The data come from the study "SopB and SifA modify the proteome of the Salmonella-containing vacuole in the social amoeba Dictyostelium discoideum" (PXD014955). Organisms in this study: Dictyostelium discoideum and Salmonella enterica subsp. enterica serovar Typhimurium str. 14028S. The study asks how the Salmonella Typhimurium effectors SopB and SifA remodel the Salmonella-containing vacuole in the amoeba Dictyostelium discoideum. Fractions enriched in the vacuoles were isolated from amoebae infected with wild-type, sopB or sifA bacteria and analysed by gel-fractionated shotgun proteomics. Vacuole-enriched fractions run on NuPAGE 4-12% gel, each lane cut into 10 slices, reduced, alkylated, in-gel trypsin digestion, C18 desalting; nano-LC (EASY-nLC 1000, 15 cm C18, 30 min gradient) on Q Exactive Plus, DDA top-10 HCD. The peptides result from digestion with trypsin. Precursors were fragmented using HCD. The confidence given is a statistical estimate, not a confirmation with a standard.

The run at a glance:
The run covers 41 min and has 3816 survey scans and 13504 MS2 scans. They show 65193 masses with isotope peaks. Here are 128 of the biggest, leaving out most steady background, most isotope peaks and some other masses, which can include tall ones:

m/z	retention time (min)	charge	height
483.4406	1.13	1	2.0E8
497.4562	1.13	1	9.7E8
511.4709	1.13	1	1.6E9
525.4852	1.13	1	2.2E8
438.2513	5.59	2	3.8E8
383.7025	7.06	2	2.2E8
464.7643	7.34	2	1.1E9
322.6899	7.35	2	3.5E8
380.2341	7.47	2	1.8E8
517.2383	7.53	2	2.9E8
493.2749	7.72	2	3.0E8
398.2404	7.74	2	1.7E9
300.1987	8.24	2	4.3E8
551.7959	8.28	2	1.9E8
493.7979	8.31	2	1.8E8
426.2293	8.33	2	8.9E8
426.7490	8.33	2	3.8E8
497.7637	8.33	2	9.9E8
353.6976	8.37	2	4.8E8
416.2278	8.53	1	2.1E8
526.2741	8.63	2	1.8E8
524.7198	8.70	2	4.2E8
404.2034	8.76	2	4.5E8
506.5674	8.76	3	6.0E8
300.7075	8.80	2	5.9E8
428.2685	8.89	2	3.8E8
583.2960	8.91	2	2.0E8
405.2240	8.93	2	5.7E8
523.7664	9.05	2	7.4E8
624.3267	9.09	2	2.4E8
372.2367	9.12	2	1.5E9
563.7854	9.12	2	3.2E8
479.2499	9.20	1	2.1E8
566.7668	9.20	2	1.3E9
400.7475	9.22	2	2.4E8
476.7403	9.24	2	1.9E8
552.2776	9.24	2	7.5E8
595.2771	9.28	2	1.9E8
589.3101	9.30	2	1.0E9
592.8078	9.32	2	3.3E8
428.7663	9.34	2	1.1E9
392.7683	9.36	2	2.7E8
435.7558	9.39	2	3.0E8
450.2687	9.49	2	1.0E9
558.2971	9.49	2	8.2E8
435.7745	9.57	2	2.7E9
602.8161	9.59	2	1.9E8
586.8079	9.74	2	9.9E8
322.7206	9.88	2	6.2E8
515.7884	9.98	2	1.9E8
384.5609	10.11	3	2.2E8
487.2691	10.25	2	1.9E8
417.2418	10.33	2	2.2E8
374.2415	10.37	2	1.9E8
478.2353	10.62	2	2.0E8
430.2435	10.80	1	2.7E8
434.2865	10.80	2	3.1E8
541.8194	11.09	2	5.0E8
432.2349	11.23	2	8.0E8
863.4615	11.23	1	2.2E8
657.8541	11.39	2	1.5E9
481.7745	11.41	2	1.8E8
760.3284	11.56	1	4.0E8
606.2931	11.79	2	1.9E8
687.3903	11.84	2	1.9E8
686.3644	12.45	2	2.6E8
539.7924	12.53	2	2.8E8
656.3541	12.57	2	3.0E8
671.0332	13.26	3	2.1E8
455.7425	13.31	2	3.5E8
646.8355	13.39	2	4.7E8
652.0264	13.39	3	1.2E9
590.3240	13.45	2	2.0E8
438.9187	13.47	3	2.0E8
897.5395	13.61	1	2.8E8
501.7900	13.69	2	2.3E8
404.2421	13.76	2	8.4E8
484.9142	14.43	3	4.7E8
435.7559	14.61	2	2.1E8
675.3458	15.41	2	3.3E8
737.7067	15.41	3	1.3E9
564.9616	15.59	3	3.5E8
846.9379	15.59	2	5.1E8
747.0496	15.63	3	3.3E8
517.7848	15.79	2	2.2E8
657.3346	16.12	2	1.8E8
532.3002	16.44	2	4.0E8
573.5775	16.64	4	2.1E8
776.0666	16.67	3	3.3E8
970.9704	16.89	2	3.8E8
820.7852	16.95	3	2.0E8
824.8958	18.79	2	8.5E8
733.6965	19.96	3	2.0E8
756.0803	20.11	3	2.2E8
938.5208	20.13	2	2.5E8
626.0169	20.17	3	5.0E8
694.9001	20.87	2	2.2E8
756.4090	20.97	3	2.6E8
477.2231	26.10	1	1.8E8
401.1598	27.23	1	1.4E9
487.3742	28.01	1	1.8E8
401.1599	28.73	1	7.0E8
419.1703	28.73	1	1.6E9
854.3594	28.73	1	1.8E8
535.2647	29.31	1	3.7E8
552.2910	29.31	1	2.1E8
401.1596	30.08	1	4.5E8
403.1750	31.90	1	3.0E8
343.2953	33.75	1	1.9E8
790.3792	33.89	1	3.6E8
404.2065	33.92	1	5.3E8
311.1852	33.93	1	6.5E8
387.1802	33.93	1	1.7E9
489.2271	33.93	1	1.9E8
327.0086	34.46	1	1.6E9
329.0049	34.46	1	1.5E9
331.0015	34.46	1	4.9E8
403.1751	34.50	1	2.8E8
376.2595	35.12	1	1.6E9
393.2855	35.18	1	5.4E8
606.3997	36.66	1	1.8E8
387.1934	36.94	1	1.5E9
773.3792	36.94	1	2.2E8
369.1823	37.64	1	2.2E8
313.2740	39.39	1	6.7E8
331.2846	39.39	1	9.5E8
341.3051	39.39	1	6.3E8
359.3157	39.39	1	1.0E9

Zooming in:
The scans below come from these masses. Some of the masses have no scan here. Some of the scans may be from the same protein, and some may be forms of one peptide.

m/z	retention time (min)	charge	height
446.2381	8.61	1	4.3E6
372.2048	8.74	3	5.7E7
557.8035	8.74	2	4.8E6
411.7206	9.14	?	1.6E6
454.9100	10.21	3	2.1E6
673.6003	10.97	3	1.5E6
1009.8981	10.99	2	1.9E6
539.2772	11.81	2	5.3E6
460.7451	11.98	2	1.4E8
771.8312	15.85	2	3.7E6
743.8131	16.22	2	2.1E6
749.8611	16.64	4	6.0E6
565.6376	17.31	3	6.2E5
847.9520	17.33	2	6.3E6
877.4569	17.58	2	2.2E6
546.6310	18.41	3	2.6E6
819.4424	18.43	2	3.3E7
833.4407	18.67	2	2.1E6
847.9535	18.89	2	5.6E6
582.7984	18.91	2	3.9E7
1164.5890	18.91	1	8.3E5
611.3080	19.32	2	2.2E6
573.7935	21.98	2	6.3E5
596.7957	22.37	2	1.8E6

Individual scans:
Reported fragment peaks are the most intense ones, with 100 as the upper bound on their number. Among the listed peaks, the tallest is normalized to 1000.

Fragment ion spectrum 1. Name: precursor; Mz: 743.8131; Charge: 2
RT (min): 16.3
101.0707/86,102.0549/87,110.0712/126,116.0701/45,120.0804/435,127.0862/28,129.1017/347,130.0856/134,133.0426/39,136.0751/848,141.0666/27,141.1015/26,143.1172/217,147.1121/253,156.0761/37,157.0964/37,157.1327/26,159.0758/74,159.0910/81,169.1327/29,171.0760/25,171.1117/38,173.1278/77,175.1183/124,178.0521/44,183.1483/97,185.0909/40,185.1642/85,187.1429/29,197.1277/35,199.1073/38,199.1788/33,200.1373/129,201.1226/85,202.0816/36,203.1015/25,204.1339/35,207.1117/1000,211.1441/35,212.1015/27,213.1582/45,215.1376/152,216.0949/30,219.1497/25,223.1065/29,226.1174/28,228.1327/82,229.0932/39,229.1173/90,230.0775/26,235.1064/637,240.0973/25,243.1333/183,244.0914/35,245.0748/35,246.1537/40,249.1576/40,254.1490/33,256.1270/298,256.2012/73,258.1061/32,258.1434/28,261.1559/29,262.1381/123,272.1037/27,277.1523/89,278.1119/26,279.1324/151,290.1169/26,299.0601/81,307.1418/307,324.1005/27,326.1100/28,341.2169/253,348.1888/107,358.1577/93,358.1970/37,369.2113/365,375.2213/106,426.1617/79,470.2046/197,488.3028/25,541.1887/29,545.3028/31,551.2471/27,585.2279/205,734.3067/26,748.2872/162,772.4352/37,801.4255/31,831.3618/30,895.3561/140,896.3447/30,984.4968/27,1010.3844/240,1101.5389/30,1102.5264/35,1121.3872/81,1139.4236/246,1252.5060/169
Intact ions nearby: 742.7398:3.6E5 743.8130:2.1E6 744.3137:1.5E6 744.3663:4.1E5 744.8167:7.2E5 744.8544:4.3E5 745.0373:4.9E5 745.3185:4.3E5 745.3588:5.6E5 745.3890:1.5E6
Putative peptide: AYLEDFYN[Deamidated]YC[Carbamidomethyl]K
Estimated probability: 99%
From: V-type proton ATPase subunit d (vatD-1, P54641)
Fragment annotation: y1 147.11; y2 307.14; y3 470.20; y4 585.23; y5 748.29; y6 895.36; y7 1010.38; y8 1139.42; y9 1252.51; b2 235.11; b3 348.19; y1-H2O 129.10; y1-NH3 130.09; y2-NH3 290.12; a2 207.11; int LE-CO 215.14; int LE 243.13; int ED 245.07; int YL-CO 249.16; int YL 277.15; int YC[Carbamidomethyl] 324.10; int LED 358.16; int DFY 426.16; int DFYN[Deamidated] 541.19; imm(E) 102.05; imm(F) 120.08; imm(C(cam)) 133.04; imm(Y) 136.08

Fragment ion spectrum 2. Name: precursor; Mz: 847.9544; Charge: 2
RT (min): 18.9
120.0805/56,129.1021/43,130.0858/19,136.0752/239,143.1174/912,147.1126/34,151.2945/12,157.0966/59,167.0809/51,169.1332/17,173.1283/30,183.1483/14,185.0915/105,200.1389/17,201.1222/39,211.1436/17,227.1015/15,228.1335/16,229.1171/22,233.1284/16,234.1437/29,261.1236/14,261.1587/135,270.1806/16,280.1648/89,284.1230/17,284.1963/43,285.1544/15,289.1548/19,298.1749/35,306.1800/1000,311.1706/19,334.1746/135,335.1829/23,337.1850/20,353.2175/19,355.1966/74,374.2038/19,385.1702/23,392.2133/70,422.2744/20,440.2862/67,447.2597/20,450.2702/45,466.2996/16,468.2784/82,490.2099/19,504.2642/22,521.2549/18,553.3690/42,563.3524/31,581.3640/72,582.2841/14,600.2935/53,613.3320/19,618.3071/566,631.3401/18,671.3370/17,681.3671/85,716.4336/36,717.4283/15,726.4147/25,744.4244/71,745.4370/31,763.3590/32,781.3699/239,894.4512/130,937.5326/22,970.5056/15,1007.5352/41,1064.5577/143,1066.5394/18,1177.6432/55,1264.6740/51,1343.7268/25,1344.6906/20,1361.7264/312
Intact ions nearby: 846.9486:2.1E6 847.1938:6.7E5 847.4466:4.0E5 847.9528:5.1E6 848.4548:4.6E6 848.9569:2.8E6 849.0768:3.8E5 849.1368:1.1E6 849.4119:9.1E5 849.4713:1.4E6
Putative peptide: [Carbamidomethyl]-LYPSLGLLYPEGTSK
Estimated probability: 65%
From: V-type proton ATPase subunit d (vatD-1, P54641), if the peptide is right
Fragment annotation: y1 147.11; y2 234.14; y4 392.21; y5 521.25; y6 618.31; y7 781.37; y8 894.45; y9 1007.54; y10 1064.56; y11 1177.64; y12 1264.67; y13 1361.73; y13²⁺ 681.37; b2 334.17; b5 631.34; y1-H2O 129.10; y1-NH3 130.09; y4-H2O 374.20; y6-H2O 600.29; y7-H2O 763.36; y13-H2O 1343.73; y13-NH3 1344.69; b5-H2O 613.33; a1 143.12; a2 306.18; int PS-CO 157.10; int PS-H2O 167.08; int SL-CO 173.13; int PS 185.09; int SL 201.12; int PE 227.10; int YP-CO 233.13; int YP 261.12; int PSL-H2O 280.16; int PEG 284.12; int LGL 284.20; int PSL 298.17; int PSLG 355.20; int PEGT 385.17; int GLLY 447.26; int PSLGL 468.28; int PSLGLL 581.36; imm(Y) 136.08

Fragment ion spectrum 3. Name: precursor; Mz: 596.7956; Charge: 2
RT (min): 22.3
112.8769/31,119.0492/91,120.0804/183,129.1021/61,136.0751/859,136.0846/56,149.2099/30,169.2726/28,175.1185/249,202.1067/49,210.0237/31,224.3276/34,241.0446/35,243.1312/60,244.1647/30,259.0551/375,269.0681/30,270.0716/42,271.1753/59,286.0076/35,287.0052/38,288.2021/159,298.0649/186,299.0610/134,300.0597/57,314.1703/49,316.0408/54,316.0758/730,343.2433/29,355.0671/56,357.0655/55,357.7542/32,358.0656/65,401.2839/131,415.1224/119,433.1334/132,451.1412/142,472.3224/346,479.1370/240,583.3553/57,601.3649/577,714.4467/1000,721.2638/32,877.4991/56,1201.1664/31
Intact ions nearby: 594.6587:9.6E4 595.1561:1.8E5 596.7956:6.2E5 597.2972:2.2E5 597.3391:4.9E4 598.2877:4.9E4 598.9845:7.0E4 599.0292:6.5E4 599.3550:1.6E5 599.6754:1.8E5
Putative peptide: [Formyl]-DDGYLEAILR
Estimated probability: 85%
From: V-type proton ATPase subunit d (vatD-1, P54641)
Fragment annotation: y1 175.12; y2 288.20; y3 401.28; y4 472.32; y5 601.36; y6 714.45; y7 877.50; b2 259.06; b3 316.08; b4 479.14; b6 721.26; y2-NH3 271.18; y5-H2O 583.36; b2-H2O 241.04; b3-H2O 298.06; a4 451.14; int LE 243.13; int LEA 314.17; imm(Y) 136.08

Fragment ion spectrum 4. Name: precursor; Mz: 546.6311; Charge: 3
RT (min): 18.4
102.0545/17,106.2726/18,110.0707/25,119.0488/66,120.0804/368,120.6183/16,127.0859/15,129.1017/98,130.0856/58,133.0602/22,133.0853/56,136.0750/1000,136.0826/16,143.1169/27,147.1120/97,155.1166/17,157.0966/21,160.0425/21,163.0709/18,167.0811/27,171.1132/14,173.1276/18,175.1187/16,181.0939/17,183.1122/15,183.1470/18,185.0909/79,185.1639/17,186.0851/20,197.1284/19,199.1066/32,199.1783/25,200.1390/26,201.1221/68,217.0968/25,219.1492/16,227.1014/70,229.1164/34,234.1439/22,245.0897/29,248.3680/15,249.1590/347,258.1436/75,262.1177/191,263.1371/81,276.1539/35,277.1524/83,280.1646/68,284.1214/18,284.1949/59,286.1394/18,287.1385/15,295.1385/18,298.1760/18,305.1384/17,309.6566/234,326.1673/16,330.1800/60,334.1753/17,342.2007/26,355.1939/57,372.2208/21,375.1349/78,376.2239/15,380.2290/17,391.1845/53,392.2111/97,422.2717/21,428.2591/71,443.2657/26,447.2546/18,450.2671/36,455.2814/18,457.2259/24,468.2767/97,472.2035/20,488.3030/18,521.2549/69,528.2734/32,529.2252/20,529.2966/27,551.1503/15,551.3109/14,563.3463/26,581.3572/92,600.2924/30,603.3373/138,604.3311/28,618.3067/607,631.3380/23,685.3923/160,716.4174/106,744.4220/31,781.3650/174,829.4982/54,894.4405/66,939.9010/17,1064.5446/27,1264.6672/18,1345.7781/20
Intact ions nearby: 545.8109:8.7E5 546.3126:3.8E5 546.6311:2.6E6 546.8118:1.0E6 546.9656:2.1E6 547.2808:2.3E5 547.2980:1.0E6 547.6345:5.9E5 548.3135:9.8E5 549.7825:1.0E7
Putative peptide: LYPSLGLLYPEGTSK
Estimated probability: 99%
From: V-type proton ATPase subunit d (vatD-1, P54641)
Fragment annotation: y1 147.11; y2 234.14; y4 392.21; y5 521.25; y6 618.31; y6²⁺ 309.66; y7 781.37; y7²⁺ 391.18; y8 894.44; y10 1064.54; y12 1264.67; b2 277.15; b6 631.34; b7 744.42; y1-H2O 129.10; y1-NH3 130.09; y6-H2O 600.29; a2 249.16; int LG-CO 143.12; int PS-CO 157.10; int PS-H2O 167.08; int LG 171.11; int SL-CO 173.13; int SL-H2O 183.11; int PS 185.09; int PE-CO 199.11; int SL 201.12; int PE 227.10; int SLG 258.14; int PSL-H2O 280.16; int PEG 284.12; int LGL 284.19; int PSL 298.18; int PSLG 355.19; int GLLY 447.25; int PSLGL 468.28; int PEGTS 472.20; int PSLGLL 581.36; imm(E) 102.05; imm(Y) 136.08

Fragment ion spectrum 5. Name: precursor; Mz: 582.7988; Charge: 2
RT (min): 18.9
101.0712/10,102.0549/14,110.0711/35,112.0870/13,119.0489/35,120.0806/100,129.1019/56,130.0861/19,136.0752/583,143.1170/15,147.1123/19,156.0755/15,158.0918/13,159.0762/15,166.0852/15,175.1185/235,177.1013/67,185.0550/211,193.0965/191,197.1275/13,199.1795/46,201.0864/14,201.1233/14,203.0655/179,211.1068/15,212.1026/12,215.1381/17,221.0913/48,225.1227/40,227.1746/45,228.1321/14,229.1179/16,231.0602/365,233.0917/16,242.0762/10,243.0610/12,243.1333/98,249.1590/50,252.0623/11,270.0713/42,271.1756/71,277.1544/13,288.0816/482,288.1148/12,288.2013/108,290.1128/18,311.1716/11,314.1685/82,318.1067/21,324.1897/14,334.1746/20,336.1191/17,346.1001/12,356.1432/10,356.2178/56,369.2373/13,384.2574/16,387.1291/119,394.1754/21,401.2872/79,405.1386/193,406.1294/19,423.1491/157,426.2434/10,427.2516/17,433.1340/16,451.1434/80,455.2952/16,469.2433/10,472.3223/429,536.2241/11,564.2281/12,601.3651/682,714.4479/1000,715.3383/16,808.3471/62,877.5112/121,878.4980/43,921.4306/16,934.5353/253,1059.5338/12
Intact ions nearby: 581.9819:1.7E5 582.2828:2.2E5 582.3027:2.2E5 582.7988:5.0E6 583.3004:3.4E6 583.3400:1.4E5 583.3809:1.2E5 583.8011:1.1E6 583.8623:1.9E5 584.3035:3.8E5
Against scan 3, the neutral mass is about 27.99 Da lighter. The peaks in common include scan 3's y1, y2, y3, y4, y5, y6 and y7. Moved by the same mass: that scan's b2 to 231.06, b3 to 288.08, b4 to 451.14.
Putative peptide: DDGYLEAILR
Estimated probability: 99%
From: V-type proton ATPase subunit d (vatD-1, P54641)
Fragment annotation: y1 175.12; y2 288.20; y3 401.29; y4 472.32; y5 601.37; y6 714.45; y7 877.51; y8 934.54; b2 231.06; b3 288.08; b4 451.14; b5 564.23; y1-NH3 158.09; y2-NH3 271.18; y3-NH3 384.26; y4-NH3 455.30; b3-H2O 270.07; b4-H2O 433.13; a2 203.07; a4 423.15; int GY-CO 193.10; int IL-CO 199.18; int EA 201.09; int LE-CO 215.14; int GY 221.09; int LE-H2O 225.12; int IL 227.17; int LE 243.13; int YL-CO 249.16; int YL 277.15; int LEA 314.17; int GYL 334.17; int DGY 336.12; int LEAI 427.25; imm(E) 102.05; imm(R-NH3) 112.09; imm(Y) 136.08

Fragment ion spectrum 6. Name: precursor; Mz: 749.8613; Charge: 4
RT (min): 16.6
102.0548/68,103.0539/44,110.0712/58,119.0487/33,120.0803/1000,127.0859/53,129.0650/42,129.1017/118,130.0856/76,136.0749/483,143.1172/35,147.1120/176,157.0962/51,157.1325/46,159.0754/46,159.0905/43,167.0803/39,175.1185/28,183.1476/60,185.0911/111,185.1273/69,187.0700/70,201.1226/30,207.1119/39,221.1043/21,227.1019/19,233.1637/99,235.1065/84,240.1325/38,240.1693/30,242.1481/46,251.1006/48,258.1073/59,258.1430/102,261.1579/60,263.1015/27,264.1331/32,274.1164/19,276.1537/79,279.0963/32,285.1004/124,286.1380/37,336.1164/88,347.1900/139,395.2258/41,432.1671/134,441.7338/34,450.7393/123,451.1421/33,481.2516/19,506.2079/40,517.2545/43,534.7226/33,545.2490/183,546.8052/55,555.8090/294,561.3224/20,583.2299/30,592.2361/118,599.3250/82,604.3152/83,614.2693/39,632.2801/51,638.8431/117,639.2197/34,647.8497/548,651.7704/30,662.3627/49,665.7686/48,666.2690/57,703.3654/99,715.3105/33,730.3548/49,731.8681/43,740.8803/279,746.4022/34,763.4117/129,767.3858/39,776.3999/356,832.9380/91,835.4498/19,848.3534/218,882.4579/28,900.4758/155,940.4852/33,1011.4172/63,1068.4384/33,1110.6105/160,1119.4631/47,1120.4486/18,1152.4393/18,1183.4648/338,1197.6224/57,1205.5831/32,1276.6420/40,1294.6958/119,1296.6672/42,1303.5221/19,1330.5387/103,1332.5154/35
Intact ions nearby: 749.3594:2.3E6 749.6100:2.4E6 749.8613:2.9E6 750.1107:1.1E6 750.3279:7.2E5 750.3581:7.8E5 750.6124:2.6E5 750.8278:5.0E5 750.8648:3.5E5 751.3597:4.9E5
Putative peptide: M[Oxidation]HFISTDYGDFLAGEPSPIHTTTIAEK picked at isotope +2
Estimated probability: 99%
From: V-type proton ATPase subunit d (vatD-1, P54641)
Fragment annotation: y1 147.11; y2 276.15; y3 347.19; y5 561.32; y6 662.36; y7 763.41; y8 900.48; y8²⁺ 450.74; y10 1110.61; y10²⁺ 555.81; y11²⁺ 599.33; y12 1294.70; y12²⁺ 647.85; y14²⁺ 740.88; y15²⁺ 776.40; y16²⁺ 832.94; b2 285.10; b3 432.17; b4 545.25; b5 632.28; b7 848.35; b8 1011.42; b8²⁺ 506.21; b9 1068.44; b9²⁺ 534.72; b10 1183.46; b10²⁺ 592.24; b11 1330.54; b11²⁺ 665.77; y1-H2O 129.10; y1-NH3 130.09; y2-H2O 258.14; y8-H2O 882.46; y8-H2O²⁺ 441.73; y10-H2O²⁺ 546.81; y12-H2O²⁺ 638.84; y13-H2O²⁺ 703.37; y14-H2O²⁺ 731.87; y15-H2O²⁺ 767.39; b4-CH4SO 481.25; b5-H2O 614.27; b6-H2O 715.31; b10-CH4SO 1119.46; b10-H2O²⁺ 583.23; a4 517.25; int AG 129.07; int PS-CO 157.10; int LA-CO 157.13; int GE-CO 159.08; int PS-H2O 167.08; int PS 185.09; int LA 185.13; int GE 187.07; int IS 201.12; int EP 227.10; int FI-CO 233.16; int DF-CO 235.11; int LAG 242.15; int DY-CO 251.10; int AGE 258.11; int FI 261.16; int DF 263.10; int DY 279.10; int DYG 336.12; int PSPI 395.23; int DYGD 451.14; imm(E) 102.05; imm(H) 110.07; imm(F) 120.08; imm(Y) 136.07; b11²⁺ iso1 666.27

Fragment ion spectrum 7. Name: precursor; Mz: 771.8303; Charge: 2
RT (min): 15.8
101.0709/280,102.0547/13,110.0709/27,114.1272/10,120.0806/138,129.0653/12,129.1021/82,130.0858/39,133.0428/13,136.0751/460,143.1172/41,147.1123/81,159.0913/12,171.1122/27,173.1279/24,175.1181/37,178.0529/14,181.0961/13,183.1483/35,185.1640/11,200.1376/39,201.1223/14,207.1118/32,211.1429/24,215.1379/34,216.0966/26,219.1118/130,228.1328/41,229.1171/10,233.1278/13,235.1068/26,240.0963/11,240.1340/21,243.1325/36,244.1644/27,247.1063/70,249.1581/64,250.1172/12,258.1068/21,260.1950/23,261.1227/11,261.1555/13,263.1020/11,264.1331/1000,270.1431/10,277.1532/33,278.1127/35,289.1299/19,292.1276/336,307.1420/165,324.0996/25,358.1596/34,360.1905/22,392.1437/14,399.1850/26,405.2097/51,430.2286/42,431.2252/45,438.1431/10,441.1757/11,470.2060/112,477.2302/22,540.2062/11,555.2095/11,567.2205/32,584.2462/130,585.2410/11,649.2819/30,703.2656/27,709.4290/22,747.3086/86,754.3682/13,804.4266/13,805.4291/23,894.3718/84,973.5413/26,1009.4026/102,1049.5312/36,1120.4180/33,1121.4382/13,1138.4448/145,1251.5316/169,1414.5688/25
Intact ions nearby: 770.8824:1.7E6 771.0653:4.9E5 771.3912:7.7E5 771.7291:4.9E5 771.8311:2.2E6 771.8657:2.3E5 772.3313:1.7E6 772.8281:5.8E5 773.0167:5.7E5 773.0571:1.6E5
Compared with scan 1, this peptide measures about 56.03 Da heavier. Recurring here: scan 1's y1, y2 and y3.
Putative peptide: [Carbamidomethyl]-AYLEDFYNYC[Carbamidomethyl]K
Estimated probability: 85%
From: V-type proton ATPase subunit d (vatD-1, P54641)
Fragment annotation: y1 147.11; y2 307.14; y3 470.21; y4 584.25; y5 747.31; y6 894.37; y7 1009.40; y8 1138.44; y9 1251.53; b1 129.07; b2 292.13; b3 405.21; b5 649.28; y1-H2O 129.10; y1-NH3 130.09; y2-H2O 289.13; y4-NH3 567.22; a1 101.07; a2 264.13; int LE-CO 215.14; int DF-CO 235.11; int LE 243.13; int YL-CO 249.16; int YN-CO 250.12; int DF 263.10; int YL 277.15; int YN 278.11; int YC[Carbamidomethyl] 324.10; int LED 358.16; int EDF 392.14; int NYC[Carbamidomethyl] 438.14; int YNY 441.18; int DFYN 540.21; int EDFY 555.21; imm(E) 102.05; imm(F) 120.08; imm(C(cam)) 133.04; imm(Y) 136.08

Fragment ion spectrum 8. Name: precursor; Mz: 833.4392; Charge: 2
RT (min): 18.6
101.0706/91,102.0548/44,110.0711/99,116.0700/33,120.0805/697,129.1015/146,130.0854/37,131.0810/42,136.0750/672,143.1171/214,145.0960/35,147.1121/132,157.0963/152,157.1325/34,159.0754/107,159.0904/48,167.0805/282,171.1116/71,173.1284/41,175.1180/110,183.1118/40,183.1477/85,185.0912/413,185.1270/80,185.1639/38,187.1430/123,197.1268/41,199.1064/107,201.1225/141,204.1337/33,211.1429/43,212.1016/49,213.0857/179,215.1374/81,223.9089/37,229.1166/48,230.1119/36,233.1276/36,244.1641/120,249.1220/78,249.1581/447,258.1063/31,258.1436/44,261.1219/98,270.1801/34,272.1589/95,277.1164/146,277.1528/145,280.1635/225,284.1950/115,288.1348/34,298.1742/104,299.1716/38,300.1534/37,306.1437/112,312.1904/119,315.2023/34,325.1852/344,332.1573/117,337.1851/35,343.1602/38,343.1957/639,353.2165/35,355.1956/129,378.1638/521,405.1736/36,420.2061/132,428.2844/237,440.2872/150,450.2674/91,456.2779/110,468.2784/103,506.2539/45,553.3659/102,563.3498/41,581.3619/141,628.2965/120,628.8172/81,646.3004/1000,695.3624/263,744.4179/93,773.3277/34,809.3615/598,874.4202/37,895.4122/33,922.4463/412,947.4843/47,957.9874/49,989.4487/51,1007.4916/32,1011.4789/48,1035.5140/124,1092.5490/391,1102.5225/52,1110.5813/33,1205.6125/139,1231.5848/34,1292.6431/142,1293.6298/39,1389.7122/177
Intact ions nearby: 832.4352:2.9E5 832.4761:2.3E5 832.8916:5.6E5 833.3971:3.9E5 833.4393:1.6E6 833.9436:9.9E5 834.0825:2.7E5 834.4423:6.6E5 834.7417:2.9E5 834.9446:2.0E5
Relative to scan 4, this peptide measures about 27.99 Da heavier. Shared peaks include that scan's b2, b7 and y1. Moved by the same mass: that scan's y4 to 420.21, y6 to 646.30, y7 to 809.36, y8 to 922.45, y10 to 1092.55.
Putative peptide: LYPSLGLLYPEGTS[Formyl]K
Estimated probability: 60%
Next best: LYPSLGLLYPEGT[Formyl]SK, probability 25%
From: V-type proton ATPase subunit d (vatD-1, P54641)
Fragment annotation (best match): y1 147.11; y4 420.21; y6 646.30; y7 809.36; y8 922.45; y10 1092.55; y13 1389.71; y13²⁺ 695.36; b2 277.15; b7 744.42; y1-H2O 129.10; y1-NH3 130.09; a2 249.16; int SLG 258.14; int PSL-H2O 280.16; int LGL 284.20; int PSL 298.17; int PSLG 355.20; int PSLGL 468.28; int PSLGLL 581.36; imm(E) 102.05; imm(Y) 136.08

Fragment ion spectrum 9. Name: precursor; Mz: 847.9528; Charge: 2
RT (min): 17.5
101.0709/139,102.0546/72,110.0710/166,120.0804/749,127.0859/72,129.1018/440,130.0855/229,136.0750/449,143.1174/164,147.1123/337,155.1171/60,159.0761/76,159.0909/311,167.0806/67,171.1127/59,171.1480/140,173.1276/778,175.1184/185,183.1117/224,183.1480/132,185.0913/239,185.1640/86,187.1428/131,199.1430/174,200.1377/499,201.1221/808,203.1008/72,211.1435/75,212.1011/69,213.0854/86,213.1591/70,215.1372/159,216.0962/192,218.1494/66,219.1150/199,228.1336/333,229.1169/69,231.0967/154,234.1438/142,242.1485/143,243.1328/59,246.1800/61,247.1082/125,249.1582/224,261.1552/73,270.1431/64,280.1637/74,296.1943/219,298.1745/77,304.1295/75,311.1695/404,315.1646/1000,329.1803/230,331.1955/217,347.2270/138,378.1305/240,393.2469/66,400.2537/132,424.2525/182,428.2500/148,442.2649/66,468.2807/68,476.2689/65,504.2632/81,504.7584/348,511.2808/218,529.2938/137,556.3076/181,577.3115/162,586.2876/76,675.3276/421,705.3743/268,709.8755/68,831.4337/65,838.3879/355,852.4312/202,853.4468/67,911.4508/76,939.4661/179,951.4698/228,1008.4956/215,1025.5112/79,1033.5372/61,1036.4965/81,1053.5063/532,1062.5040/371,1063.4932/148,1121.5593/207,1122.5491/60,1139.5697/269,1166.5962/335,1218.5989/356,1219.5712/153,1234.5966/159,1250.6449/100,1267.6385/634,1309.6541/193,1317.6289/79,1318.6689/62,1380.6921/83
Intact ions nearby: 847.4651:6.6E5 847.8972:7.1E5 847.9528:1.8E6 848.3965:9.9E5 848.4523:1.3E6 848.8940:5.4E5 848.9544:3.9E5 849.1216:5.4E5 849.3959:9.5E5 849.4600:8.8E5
Putative peptide: SINITINSFGATELSK
Estimated probability: 99%
From: V-type proton ATPase subunit d (vatD-1, P54641)
Fragment annotation: y1 147.11; y2 234.14; y3 347.23; y4 476.27; y5 577.31; y7 705.37; y8 852.43; y9 939.47; y10 1053.51; y11 1166.60; y12 1267.64; b2 201.12; b3 315.16; b4 428.25; b5 529.29; y1-H2O 129.10; y1-NH3 130.09; y10-NH3 1036.50; b2-H2O 183.11; b5-H2O 511.28; a2 173.13; a4 400.25; int NIT-H2O 311.17; int NIT 329.18; int INIT 442.26; imm(E) 102.05; imm(F) 120.08

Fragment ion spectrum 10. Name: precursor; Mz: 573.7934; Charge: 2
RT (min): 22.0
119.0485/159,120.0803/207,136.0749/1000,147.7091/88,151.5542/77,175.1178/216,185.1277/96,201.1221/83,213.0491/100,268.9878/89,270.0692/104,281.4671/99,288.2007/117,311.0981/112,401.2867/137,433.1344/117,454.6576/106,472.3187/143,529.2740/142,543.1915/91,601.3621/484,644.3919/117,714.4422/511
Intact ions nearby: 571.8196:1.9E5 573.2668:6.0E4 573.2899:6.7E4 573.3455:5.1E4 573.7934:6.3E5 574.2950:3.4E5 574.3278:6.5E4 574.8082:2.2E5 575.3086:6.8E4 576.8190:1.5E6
Putative peptide: D[Dehydrated]DGYLEAILR
Estimated probability: 45%
Next best: DD[Dehydrated]GYLEAILR, probability 45%
From: V-type proton ATPase subunit d (vatD-1, P54641)
Fragment annotation (best match): y1 175.12; y2 288.20; y3 401.29; y4 472.32; y5 601.36; y6 714.44; b2 213.05; b3 270.07; b4 433.13; int AI 185.13; imm(Y) 136.07

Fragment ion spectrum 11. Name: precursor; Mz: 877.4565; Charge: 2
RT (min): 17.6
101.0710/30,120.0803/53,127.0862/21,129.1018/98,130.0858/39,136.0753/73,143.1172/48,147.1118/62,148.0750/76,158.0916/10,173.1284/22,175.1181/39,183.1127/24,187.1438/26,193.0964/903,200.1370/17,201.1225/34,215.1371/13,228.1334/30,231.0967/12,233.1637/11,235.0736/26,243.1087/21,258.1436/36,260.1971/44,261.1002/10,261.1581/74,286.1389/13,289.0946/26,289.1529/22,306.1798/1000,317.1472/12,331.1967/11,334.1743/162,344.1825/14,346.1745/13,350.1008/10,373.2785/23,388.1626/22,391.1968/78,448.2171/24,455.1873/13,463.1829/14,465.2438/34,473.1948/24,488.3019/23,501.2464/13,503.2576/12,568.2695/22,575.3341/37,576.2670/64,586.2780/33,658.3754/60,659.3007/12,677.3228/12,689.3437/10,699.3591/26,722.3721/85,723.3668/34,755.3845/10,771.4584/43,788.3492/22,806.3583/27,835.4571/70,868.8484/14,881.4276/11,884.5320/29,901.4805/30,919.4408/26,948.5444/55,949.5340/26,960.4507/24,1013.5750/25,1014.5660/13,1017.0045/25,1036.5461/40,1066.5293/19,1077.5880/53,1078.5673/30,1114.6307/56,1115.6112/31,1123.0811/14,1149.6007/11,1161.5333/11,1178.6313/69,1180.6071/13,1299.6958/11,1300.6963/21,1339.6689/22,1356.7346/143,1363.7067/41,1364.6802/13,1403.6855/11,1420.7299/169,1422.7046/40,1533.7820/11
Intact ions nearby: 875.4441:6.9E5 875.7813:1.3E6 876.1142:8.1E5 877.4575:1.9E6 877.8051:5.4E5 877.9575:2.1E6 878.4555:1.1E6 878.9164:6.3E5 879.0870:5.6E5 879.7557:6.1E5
Putative peptide: [Carbamidomethyl]-YLGGQTELIM[Oxidation]SDILK
Estimated probability: 70%
From: V-type proton ATPase subunit d (vatD-1, P54641), if the peptide is right
Fragment annotation: y1 147.11; y2 260.20; y3 373.28; y4 488.30; y5 575.33; y6 722.37; y7 835.46; y8 948.54; y9 1077.59; y10 1178.63; y12 1363.71; y13 1420.73; b2 334.17; b3 391.20; b4 448.22; b5 576.27; b6 677.32; b7 806.36; b8 919.44; y1-H2O 129.10; y1-NH3 130.09; y6-CH4SO 658.38; y7-CH4SO 771.46; y10-CH4SO 1114.63; y13-CH4SO 1356.73; y13-NH3 1403.69; b7-H2O 788.35; a1 193.10; a2 306.18; int LGG 228.13; int TE 231.10; int M[Oxidation]S 235.07; int GGQ 243.11; int TEL 344.18; int M[Oxidation]SD 350.10; int IM[Oxidation]SD 463.18; imm(Q) 101.07; imm(Y) 136.08

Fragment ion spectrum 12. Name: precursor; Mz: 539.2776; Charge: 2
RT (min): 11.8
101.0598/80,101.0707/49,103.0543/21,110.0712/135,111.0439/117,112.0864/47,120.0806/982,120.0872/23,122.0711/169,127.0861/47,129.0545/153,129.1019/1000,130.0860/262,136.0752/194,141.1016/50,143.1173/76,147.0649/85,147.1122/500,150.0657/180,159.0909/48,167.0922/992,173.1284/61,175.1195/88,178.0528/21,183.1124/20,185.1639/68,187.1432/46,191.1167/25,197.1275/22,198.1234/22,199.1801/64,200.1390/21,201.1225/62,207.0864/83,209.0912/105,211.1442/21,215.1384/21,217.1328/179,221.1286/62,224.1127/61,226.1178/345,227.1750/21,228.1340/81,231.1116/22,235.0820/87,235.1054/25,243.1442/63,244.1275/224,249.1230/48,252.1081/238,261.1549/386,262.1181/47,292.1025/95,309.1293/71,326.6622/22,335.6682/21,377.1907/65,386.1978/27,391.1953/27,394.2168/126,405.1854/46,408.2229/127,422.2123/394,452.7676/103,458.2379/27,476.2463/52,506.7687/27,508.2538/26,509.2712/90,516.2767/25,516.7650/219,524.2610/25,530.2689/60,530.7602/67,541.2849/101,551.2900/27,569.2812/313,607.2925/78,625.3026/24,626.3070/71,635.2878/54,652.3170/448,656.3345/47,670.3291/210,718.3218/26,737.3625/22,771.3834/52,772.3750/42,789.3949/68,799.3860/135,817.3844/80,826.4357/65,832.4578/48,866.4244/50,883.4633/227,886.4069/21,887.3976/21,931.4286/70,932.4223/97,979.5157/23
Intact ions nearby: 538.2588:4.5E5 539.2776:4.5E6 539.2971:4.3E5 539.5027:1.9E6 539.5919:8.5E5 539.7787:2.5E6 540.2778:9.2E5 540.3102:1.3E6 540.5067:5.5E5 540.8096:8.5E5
Putative peptide: H[Carbamidomethyl]GGLFTFNK
Estimated probability: 50%
Next best: [Carbamidomethyl]-HGGLFTFNK, probability 40%
From: V-type proton ATPase subunit d (vatD-1, P54641)
Fragment annotation (best match): y1 147.11; y2 261.15; y3 408.22; y4 509.27; y5 656.33; y7 826.44; y8 883.46; b2 252.11; b3 309.13; b4 422.21; b5 569.28; b6 670.33; b6²⁺ 335.67; y1-H2O 129.10; y1-NH3 130.09; y2-H2O 243.14; y2-NH3 244.13; y3-NH3 391.20; b6-H2O 652.32; b6-H2O²⁺ 326.66; b7-H2O 799.39; a1 167.09; a2 224.11; a4 394.22; a5 541.28; precursor-H2O²⁺ 530.27; precursor-NH3²⁺ 530.76; int FT-CO 221.13; int GGL 228.13; int FT-H2O 231.11; int FT 249.12; int FN 262.12; imm(H) 110.07; imm(F) 120.08

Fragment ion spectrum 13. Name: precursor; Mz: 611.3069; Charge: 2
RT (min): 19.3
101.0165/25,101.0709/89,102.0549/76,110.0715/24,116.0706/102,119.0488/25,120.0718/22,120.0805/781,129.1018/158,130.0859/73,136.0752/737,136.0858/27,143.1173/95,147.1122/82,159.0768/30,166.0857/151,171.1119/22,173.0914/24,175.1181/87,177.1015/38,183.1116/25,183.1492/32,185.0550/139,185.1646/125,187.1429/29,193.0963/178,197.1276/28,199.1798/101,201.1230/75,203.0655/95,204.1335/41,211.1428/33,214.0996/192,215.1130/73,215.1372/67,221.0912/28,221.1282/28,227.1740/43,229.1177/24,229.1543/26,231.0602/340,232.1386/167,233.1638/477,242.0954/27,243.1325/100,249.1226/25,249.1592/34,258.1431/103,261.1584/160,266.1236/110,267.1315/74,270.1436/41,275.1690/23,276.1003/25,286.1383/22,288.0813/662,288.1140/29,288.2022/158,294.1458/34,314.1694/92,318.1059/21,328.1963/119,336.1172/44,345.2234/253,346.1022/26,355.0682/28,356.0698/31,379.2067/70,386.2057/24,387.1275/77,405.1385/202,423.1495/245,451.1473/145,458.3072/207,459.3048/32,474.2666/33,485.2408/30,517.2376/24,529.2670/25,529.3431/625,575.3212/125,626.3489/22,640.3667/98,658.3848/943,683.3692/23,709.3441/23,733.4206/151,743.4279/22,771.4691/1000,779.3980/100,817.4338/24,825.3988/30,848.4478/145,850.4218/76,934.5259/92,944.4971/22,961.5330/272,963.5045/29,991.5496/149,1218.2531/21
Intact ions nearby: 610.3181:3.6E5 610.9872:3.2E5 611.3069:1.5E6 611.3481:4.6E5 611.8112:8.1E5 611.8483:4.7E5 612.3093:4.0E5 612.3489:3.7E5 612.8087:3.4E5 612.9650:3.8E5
Putative peptide: no reliable match

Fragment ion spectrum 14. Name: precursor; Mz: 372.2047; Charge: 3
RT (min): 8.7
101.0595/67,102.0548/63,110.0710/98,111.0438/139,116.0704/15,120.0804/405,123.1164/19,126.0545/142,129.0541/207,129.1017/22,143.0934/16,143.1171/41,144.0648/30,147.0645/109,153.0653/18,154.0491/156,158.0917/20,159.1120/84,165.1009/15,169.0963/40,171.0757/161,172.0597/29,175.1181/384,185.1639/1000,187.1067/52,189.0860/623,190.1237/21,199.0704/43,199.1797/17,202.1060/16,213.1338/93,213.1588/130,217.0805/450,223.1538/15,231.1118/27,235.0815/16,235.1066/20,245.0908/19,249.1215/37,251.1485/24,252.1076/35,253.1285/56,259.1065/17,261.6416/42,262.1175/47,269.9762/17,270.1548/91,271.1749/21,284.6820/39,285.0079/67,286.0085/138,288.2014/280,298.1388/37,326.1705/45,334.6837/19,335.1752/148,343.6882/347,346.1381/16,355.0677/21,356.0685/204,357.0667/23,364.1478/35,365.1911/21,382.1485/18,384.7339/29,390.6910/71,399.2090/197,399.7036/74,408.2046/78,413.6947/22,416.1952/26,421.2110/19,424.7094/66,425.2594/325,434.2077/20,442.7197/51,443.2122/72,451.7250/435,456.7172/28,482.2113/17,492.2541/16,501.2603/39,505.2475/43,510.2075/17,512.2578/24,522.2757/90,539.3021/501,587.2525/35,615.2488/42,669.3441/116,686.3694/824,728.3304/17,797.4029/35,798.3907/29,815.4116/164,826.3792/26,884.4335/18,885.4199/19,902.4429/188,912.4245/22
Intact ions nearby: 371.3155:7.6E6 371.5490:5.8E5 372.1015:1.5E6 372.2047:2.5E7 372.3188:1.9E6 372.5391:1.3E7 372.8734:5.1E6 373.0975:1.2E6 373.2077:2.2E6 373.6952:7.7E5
Putative peptide: LVSEFNHIR
Estimated probability: 99%
From: V-type proton ATPase subunit d (vatD-1, P54641)
Fragment annotation: y1 175.12; y2 288.20; y3 425.26; y3²⁺ 213.13; y4 539.30; y4²⁺ 270.15; y5 686.37; y5²⁺ 343.69; y6 815.41; y7 902.44; y7²⁺ 451.73; y8²⁺ 501.26; b2 213.16; y1-NH3 158.09; y2-NH3 271.17; y4-NH3 522.28; y4-NH3²⁺ 261.64; y5-NH3 669.34; y5-NH3²⁺ 335.18; y6-H2O 797.40; y6-NH3 798.39; y7-H2O 884.43; y7-NH3 885.42; y7-H2O²⁺ 442.72; y7-NH3²⁺ 443.21; y8-H2O²⁺ 492.25; a2 185.16; int VS-CO 159.11; int VS-H2O 169.10; int VS 187.11; int SE-CO 189.09; int SE-H2O 199.07; int SE 217.08; int HI-CO 223.15; int HI 251.15; int NH 252.11; int FN 262.12; int SEF-H2O 346.14; int SEF 364.15; int NHI 365.19; int FNHI 512.26; imm(E) 102.05; imm(H) 110.07; imm(F) 120.08

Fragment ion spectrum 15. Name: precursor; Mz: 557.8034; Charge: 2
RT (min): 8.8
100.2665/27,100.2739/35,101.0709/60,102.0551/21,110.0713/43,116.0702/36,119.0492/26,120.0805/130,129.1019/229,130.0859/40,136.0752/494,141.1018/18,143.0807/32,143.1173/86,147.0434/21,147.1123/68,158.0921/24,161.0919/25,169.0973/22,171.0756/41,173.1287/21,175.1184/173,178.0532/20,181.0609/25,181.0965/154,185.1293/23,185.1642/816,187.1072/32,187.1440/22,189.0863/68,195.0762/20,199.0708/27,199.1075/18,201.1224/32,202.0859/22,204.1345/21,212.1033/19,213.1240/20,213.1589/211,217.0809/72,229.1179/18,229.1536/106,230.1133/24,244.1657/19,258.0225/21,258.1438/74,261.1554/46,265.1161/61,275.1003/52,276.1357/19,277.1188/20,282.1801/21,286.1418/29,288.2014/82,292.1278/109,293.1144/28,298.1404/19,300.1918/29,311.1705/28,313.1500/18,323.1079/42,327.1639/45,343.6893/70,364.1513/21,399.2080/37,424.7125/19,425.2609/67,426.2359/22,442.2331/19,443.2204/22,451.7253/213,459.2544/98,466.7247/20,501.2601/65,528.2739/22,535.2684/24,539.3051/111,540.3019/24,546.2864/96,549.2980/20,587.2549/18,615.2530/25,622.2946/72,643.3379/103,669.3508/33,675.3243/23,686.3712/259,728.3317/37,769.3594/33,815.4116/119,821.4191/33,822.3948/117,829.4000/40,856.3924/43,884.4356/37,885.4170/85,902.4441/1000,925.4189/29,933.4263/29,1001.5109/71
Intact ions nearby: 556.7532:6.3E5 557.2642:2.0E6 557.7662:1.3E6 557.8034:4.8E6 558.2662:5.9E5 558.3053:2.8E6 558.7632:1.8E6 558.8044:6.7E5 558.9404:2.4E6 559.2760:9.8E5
Same neutral mass as scan 14, in a different charge state and at about the same time. The peaks in common include scan 14's y3, y4, y5, y5²⁺, y6, y7, y7²⁺ and y8²⁺.
Putative peptide: LVSEFNHIR
Estimated probability: 99%
From: V-type proton ATPase subunit d (vatD-1, P54641)
Fragment annotation: y1 175.12; y2 288.20; y3 425.26; y4 539.31; y5 686.37; y5²⁺ 343.69; y6 815.41; y7 902.44; y7²⁺ 451.73; y8 1001.51; y8²⁺ 501.26; b2 213.16; b3 300.19; y1-NH3 158.09; y5-NH3 669.35; y6-H2O²⁺ 399.21; y7-H2O 884.44; y7-NH3 885.42; b3-H2O 282.18; a2 185.16; int VS-H2O 169.10; int VS 187.11; int SE-CO 189.09; int SE-H2O 199.07; int SE 217.08; int EF 277.12; int SEF 364.15; imm(E) 102.06; imm(H) 110.07; imm(F) 120.08

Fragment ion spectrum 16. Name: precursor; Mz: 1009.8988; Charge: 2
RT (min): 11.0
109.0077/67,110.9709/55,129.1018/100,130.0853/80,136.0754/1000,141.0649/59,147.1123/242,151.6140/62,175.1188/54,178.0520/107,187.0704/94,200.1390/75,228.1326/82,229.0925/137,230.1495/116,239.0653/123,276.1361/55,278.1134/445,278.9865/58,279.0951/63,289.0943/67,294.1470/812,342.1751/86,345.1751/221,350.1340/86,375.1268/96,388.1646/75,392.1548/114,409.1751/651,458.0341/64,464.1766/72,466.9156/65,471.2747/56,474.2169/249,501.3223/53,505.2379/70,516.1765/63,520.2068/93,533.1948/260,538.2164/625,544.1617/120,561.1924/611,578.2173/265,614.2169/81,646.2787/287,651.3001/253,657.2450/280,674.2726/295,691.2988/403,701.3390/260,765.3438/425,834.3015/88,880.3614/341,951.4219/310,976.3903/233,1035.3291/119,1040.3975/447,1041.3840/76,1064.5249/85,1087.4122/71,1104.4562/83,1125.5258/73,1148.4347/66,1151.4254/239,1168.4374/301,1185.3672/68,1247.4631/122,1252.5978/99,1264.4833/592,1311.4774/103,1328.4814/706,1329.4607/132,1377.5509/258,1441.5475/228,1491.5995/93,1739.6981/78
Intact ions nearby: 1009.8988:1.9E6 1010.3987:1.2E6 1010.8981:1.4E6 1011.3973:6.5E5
Putative peptide: ADYNNLC[Carbamidomethyl]QC[Carbamidomethyl]DNLEDM[Oxidation]K
Estimated probability: 99%
From: V-type proton ATPase subunit d (vatD-1, P54641)
Fragment annotation: y1 147.11; y2 294.15; y3 409.18; y4 538.22; y5 651.30; y6 765.34; y7 880.36; y8 1040.40; y10 1328.48; b2 187.07; b3 350.13; b4 464.18; b5 578.22; b6 691.30; y1-H2O 129.10; y1-NH3 130.09; y2-CH4SO 230.15; y2-H2O 276.14; y3-CH4SO 345.18; y4-CH4SO 474.22; y4-H2O 520.21; y6-CH4SO 701.34; y9-CH4SO 1104.46; y9-NH3 1151.43; y10-CH4SO 1264.48; b5-NH3 561.19; b6-NH3 674.27; b7-NH3 834.30; int NL-CO 200.14; int NL 228.13; int NN 229.09; int YN 278.11; int DY 279.10; int C[Carbamidomethyl]Q 289.09; int NNL 342.18; int NLC[Carbamidomethyl] 388.16; int YNN 392.15; int YNNL 505.24; imm(Y) 136.08

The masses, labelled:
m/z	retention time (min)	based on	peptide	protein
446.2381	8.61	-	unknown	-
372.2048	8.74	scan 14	LVSEFNHIR	vatD-1
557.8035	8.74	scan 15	LVSEFNHIR	vatD-1
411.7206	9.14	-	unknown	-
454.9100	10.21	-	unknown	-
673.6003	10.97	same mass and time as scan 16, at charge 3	ADYNNLC[Carbamidomethyl]QC[Carbamidomethyl]DNLEDM[Oxidation]K	vatD-1
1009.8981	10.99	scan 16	ADYNNLC[Carbamidomethyl]QC[Carbamidomethyl]DNLEDM[Oxidation]K	vatD-1
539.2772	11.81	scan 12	H[Carbamidomethyl]GGLFTFNK (site uncertain)	vatD-1
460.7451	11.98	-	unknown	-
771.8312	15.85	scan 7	[Carbamidomethyl]-AYLEDFYNYC[Carbamidomethyl]K	vatD-1
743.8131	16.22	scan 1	AYLEDFYN[Deamidated]YC[Carbamidomethyl]K	vatD-1
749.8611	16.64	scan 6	M[Oxidation]HFISTDYGDFLAGEPSPIHTTTIAEK picked at isotope +2	vatD-1
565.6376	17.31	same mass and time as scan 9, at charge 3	SINITINSFGATELSK	vatD-1
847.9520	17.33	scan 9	SINITINSFGATELSK	vatD-1
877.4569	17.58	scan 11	[Carbamidomethyl]-YLGGQTELIM[Oxidation]SDILK (uncertain)	vatD-1, if the peptide is right
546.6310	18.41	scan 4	LYPSLGLLYPEGTSK	vatD-1
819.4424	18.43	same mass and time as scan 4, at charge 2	LYPSLGLLYPEGTSK	vatD-1
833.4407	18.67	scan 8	LYPSLGLLYPEGTS[Formyl]K (site uncertain)	vatD-1
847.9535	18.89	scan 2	[Carbamidomethyl]-LYPSLGLLYPEGTSK (uncertain)	vatD-1, if the peptide is right
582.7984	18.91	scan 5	DDGYLEAILR	vatD-1
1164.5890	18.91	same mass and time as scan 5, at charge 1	DDGYLEAILR	vatD-1
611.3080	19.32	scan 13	unknown	-
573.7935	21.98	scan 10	D[Dehydrated]DGYLEAILR (site uncertain)	vatD-1
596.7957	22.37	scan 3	[Formyl]-DDGYLEAILR	vatD-1

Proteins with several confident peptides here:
- Scans 1, 3, 4, 5, 6, 7, 8, 9, 10, 12, 14, 15 and 16: 8 peptides of V-type proton ATPase subunit d (vatD-1, P54641). These scans cover residues 9-27, 37-79, 84-92, 194-204, 226-241 and 247-261 of its 356 residues. Scans 2 and 11 may belong here too.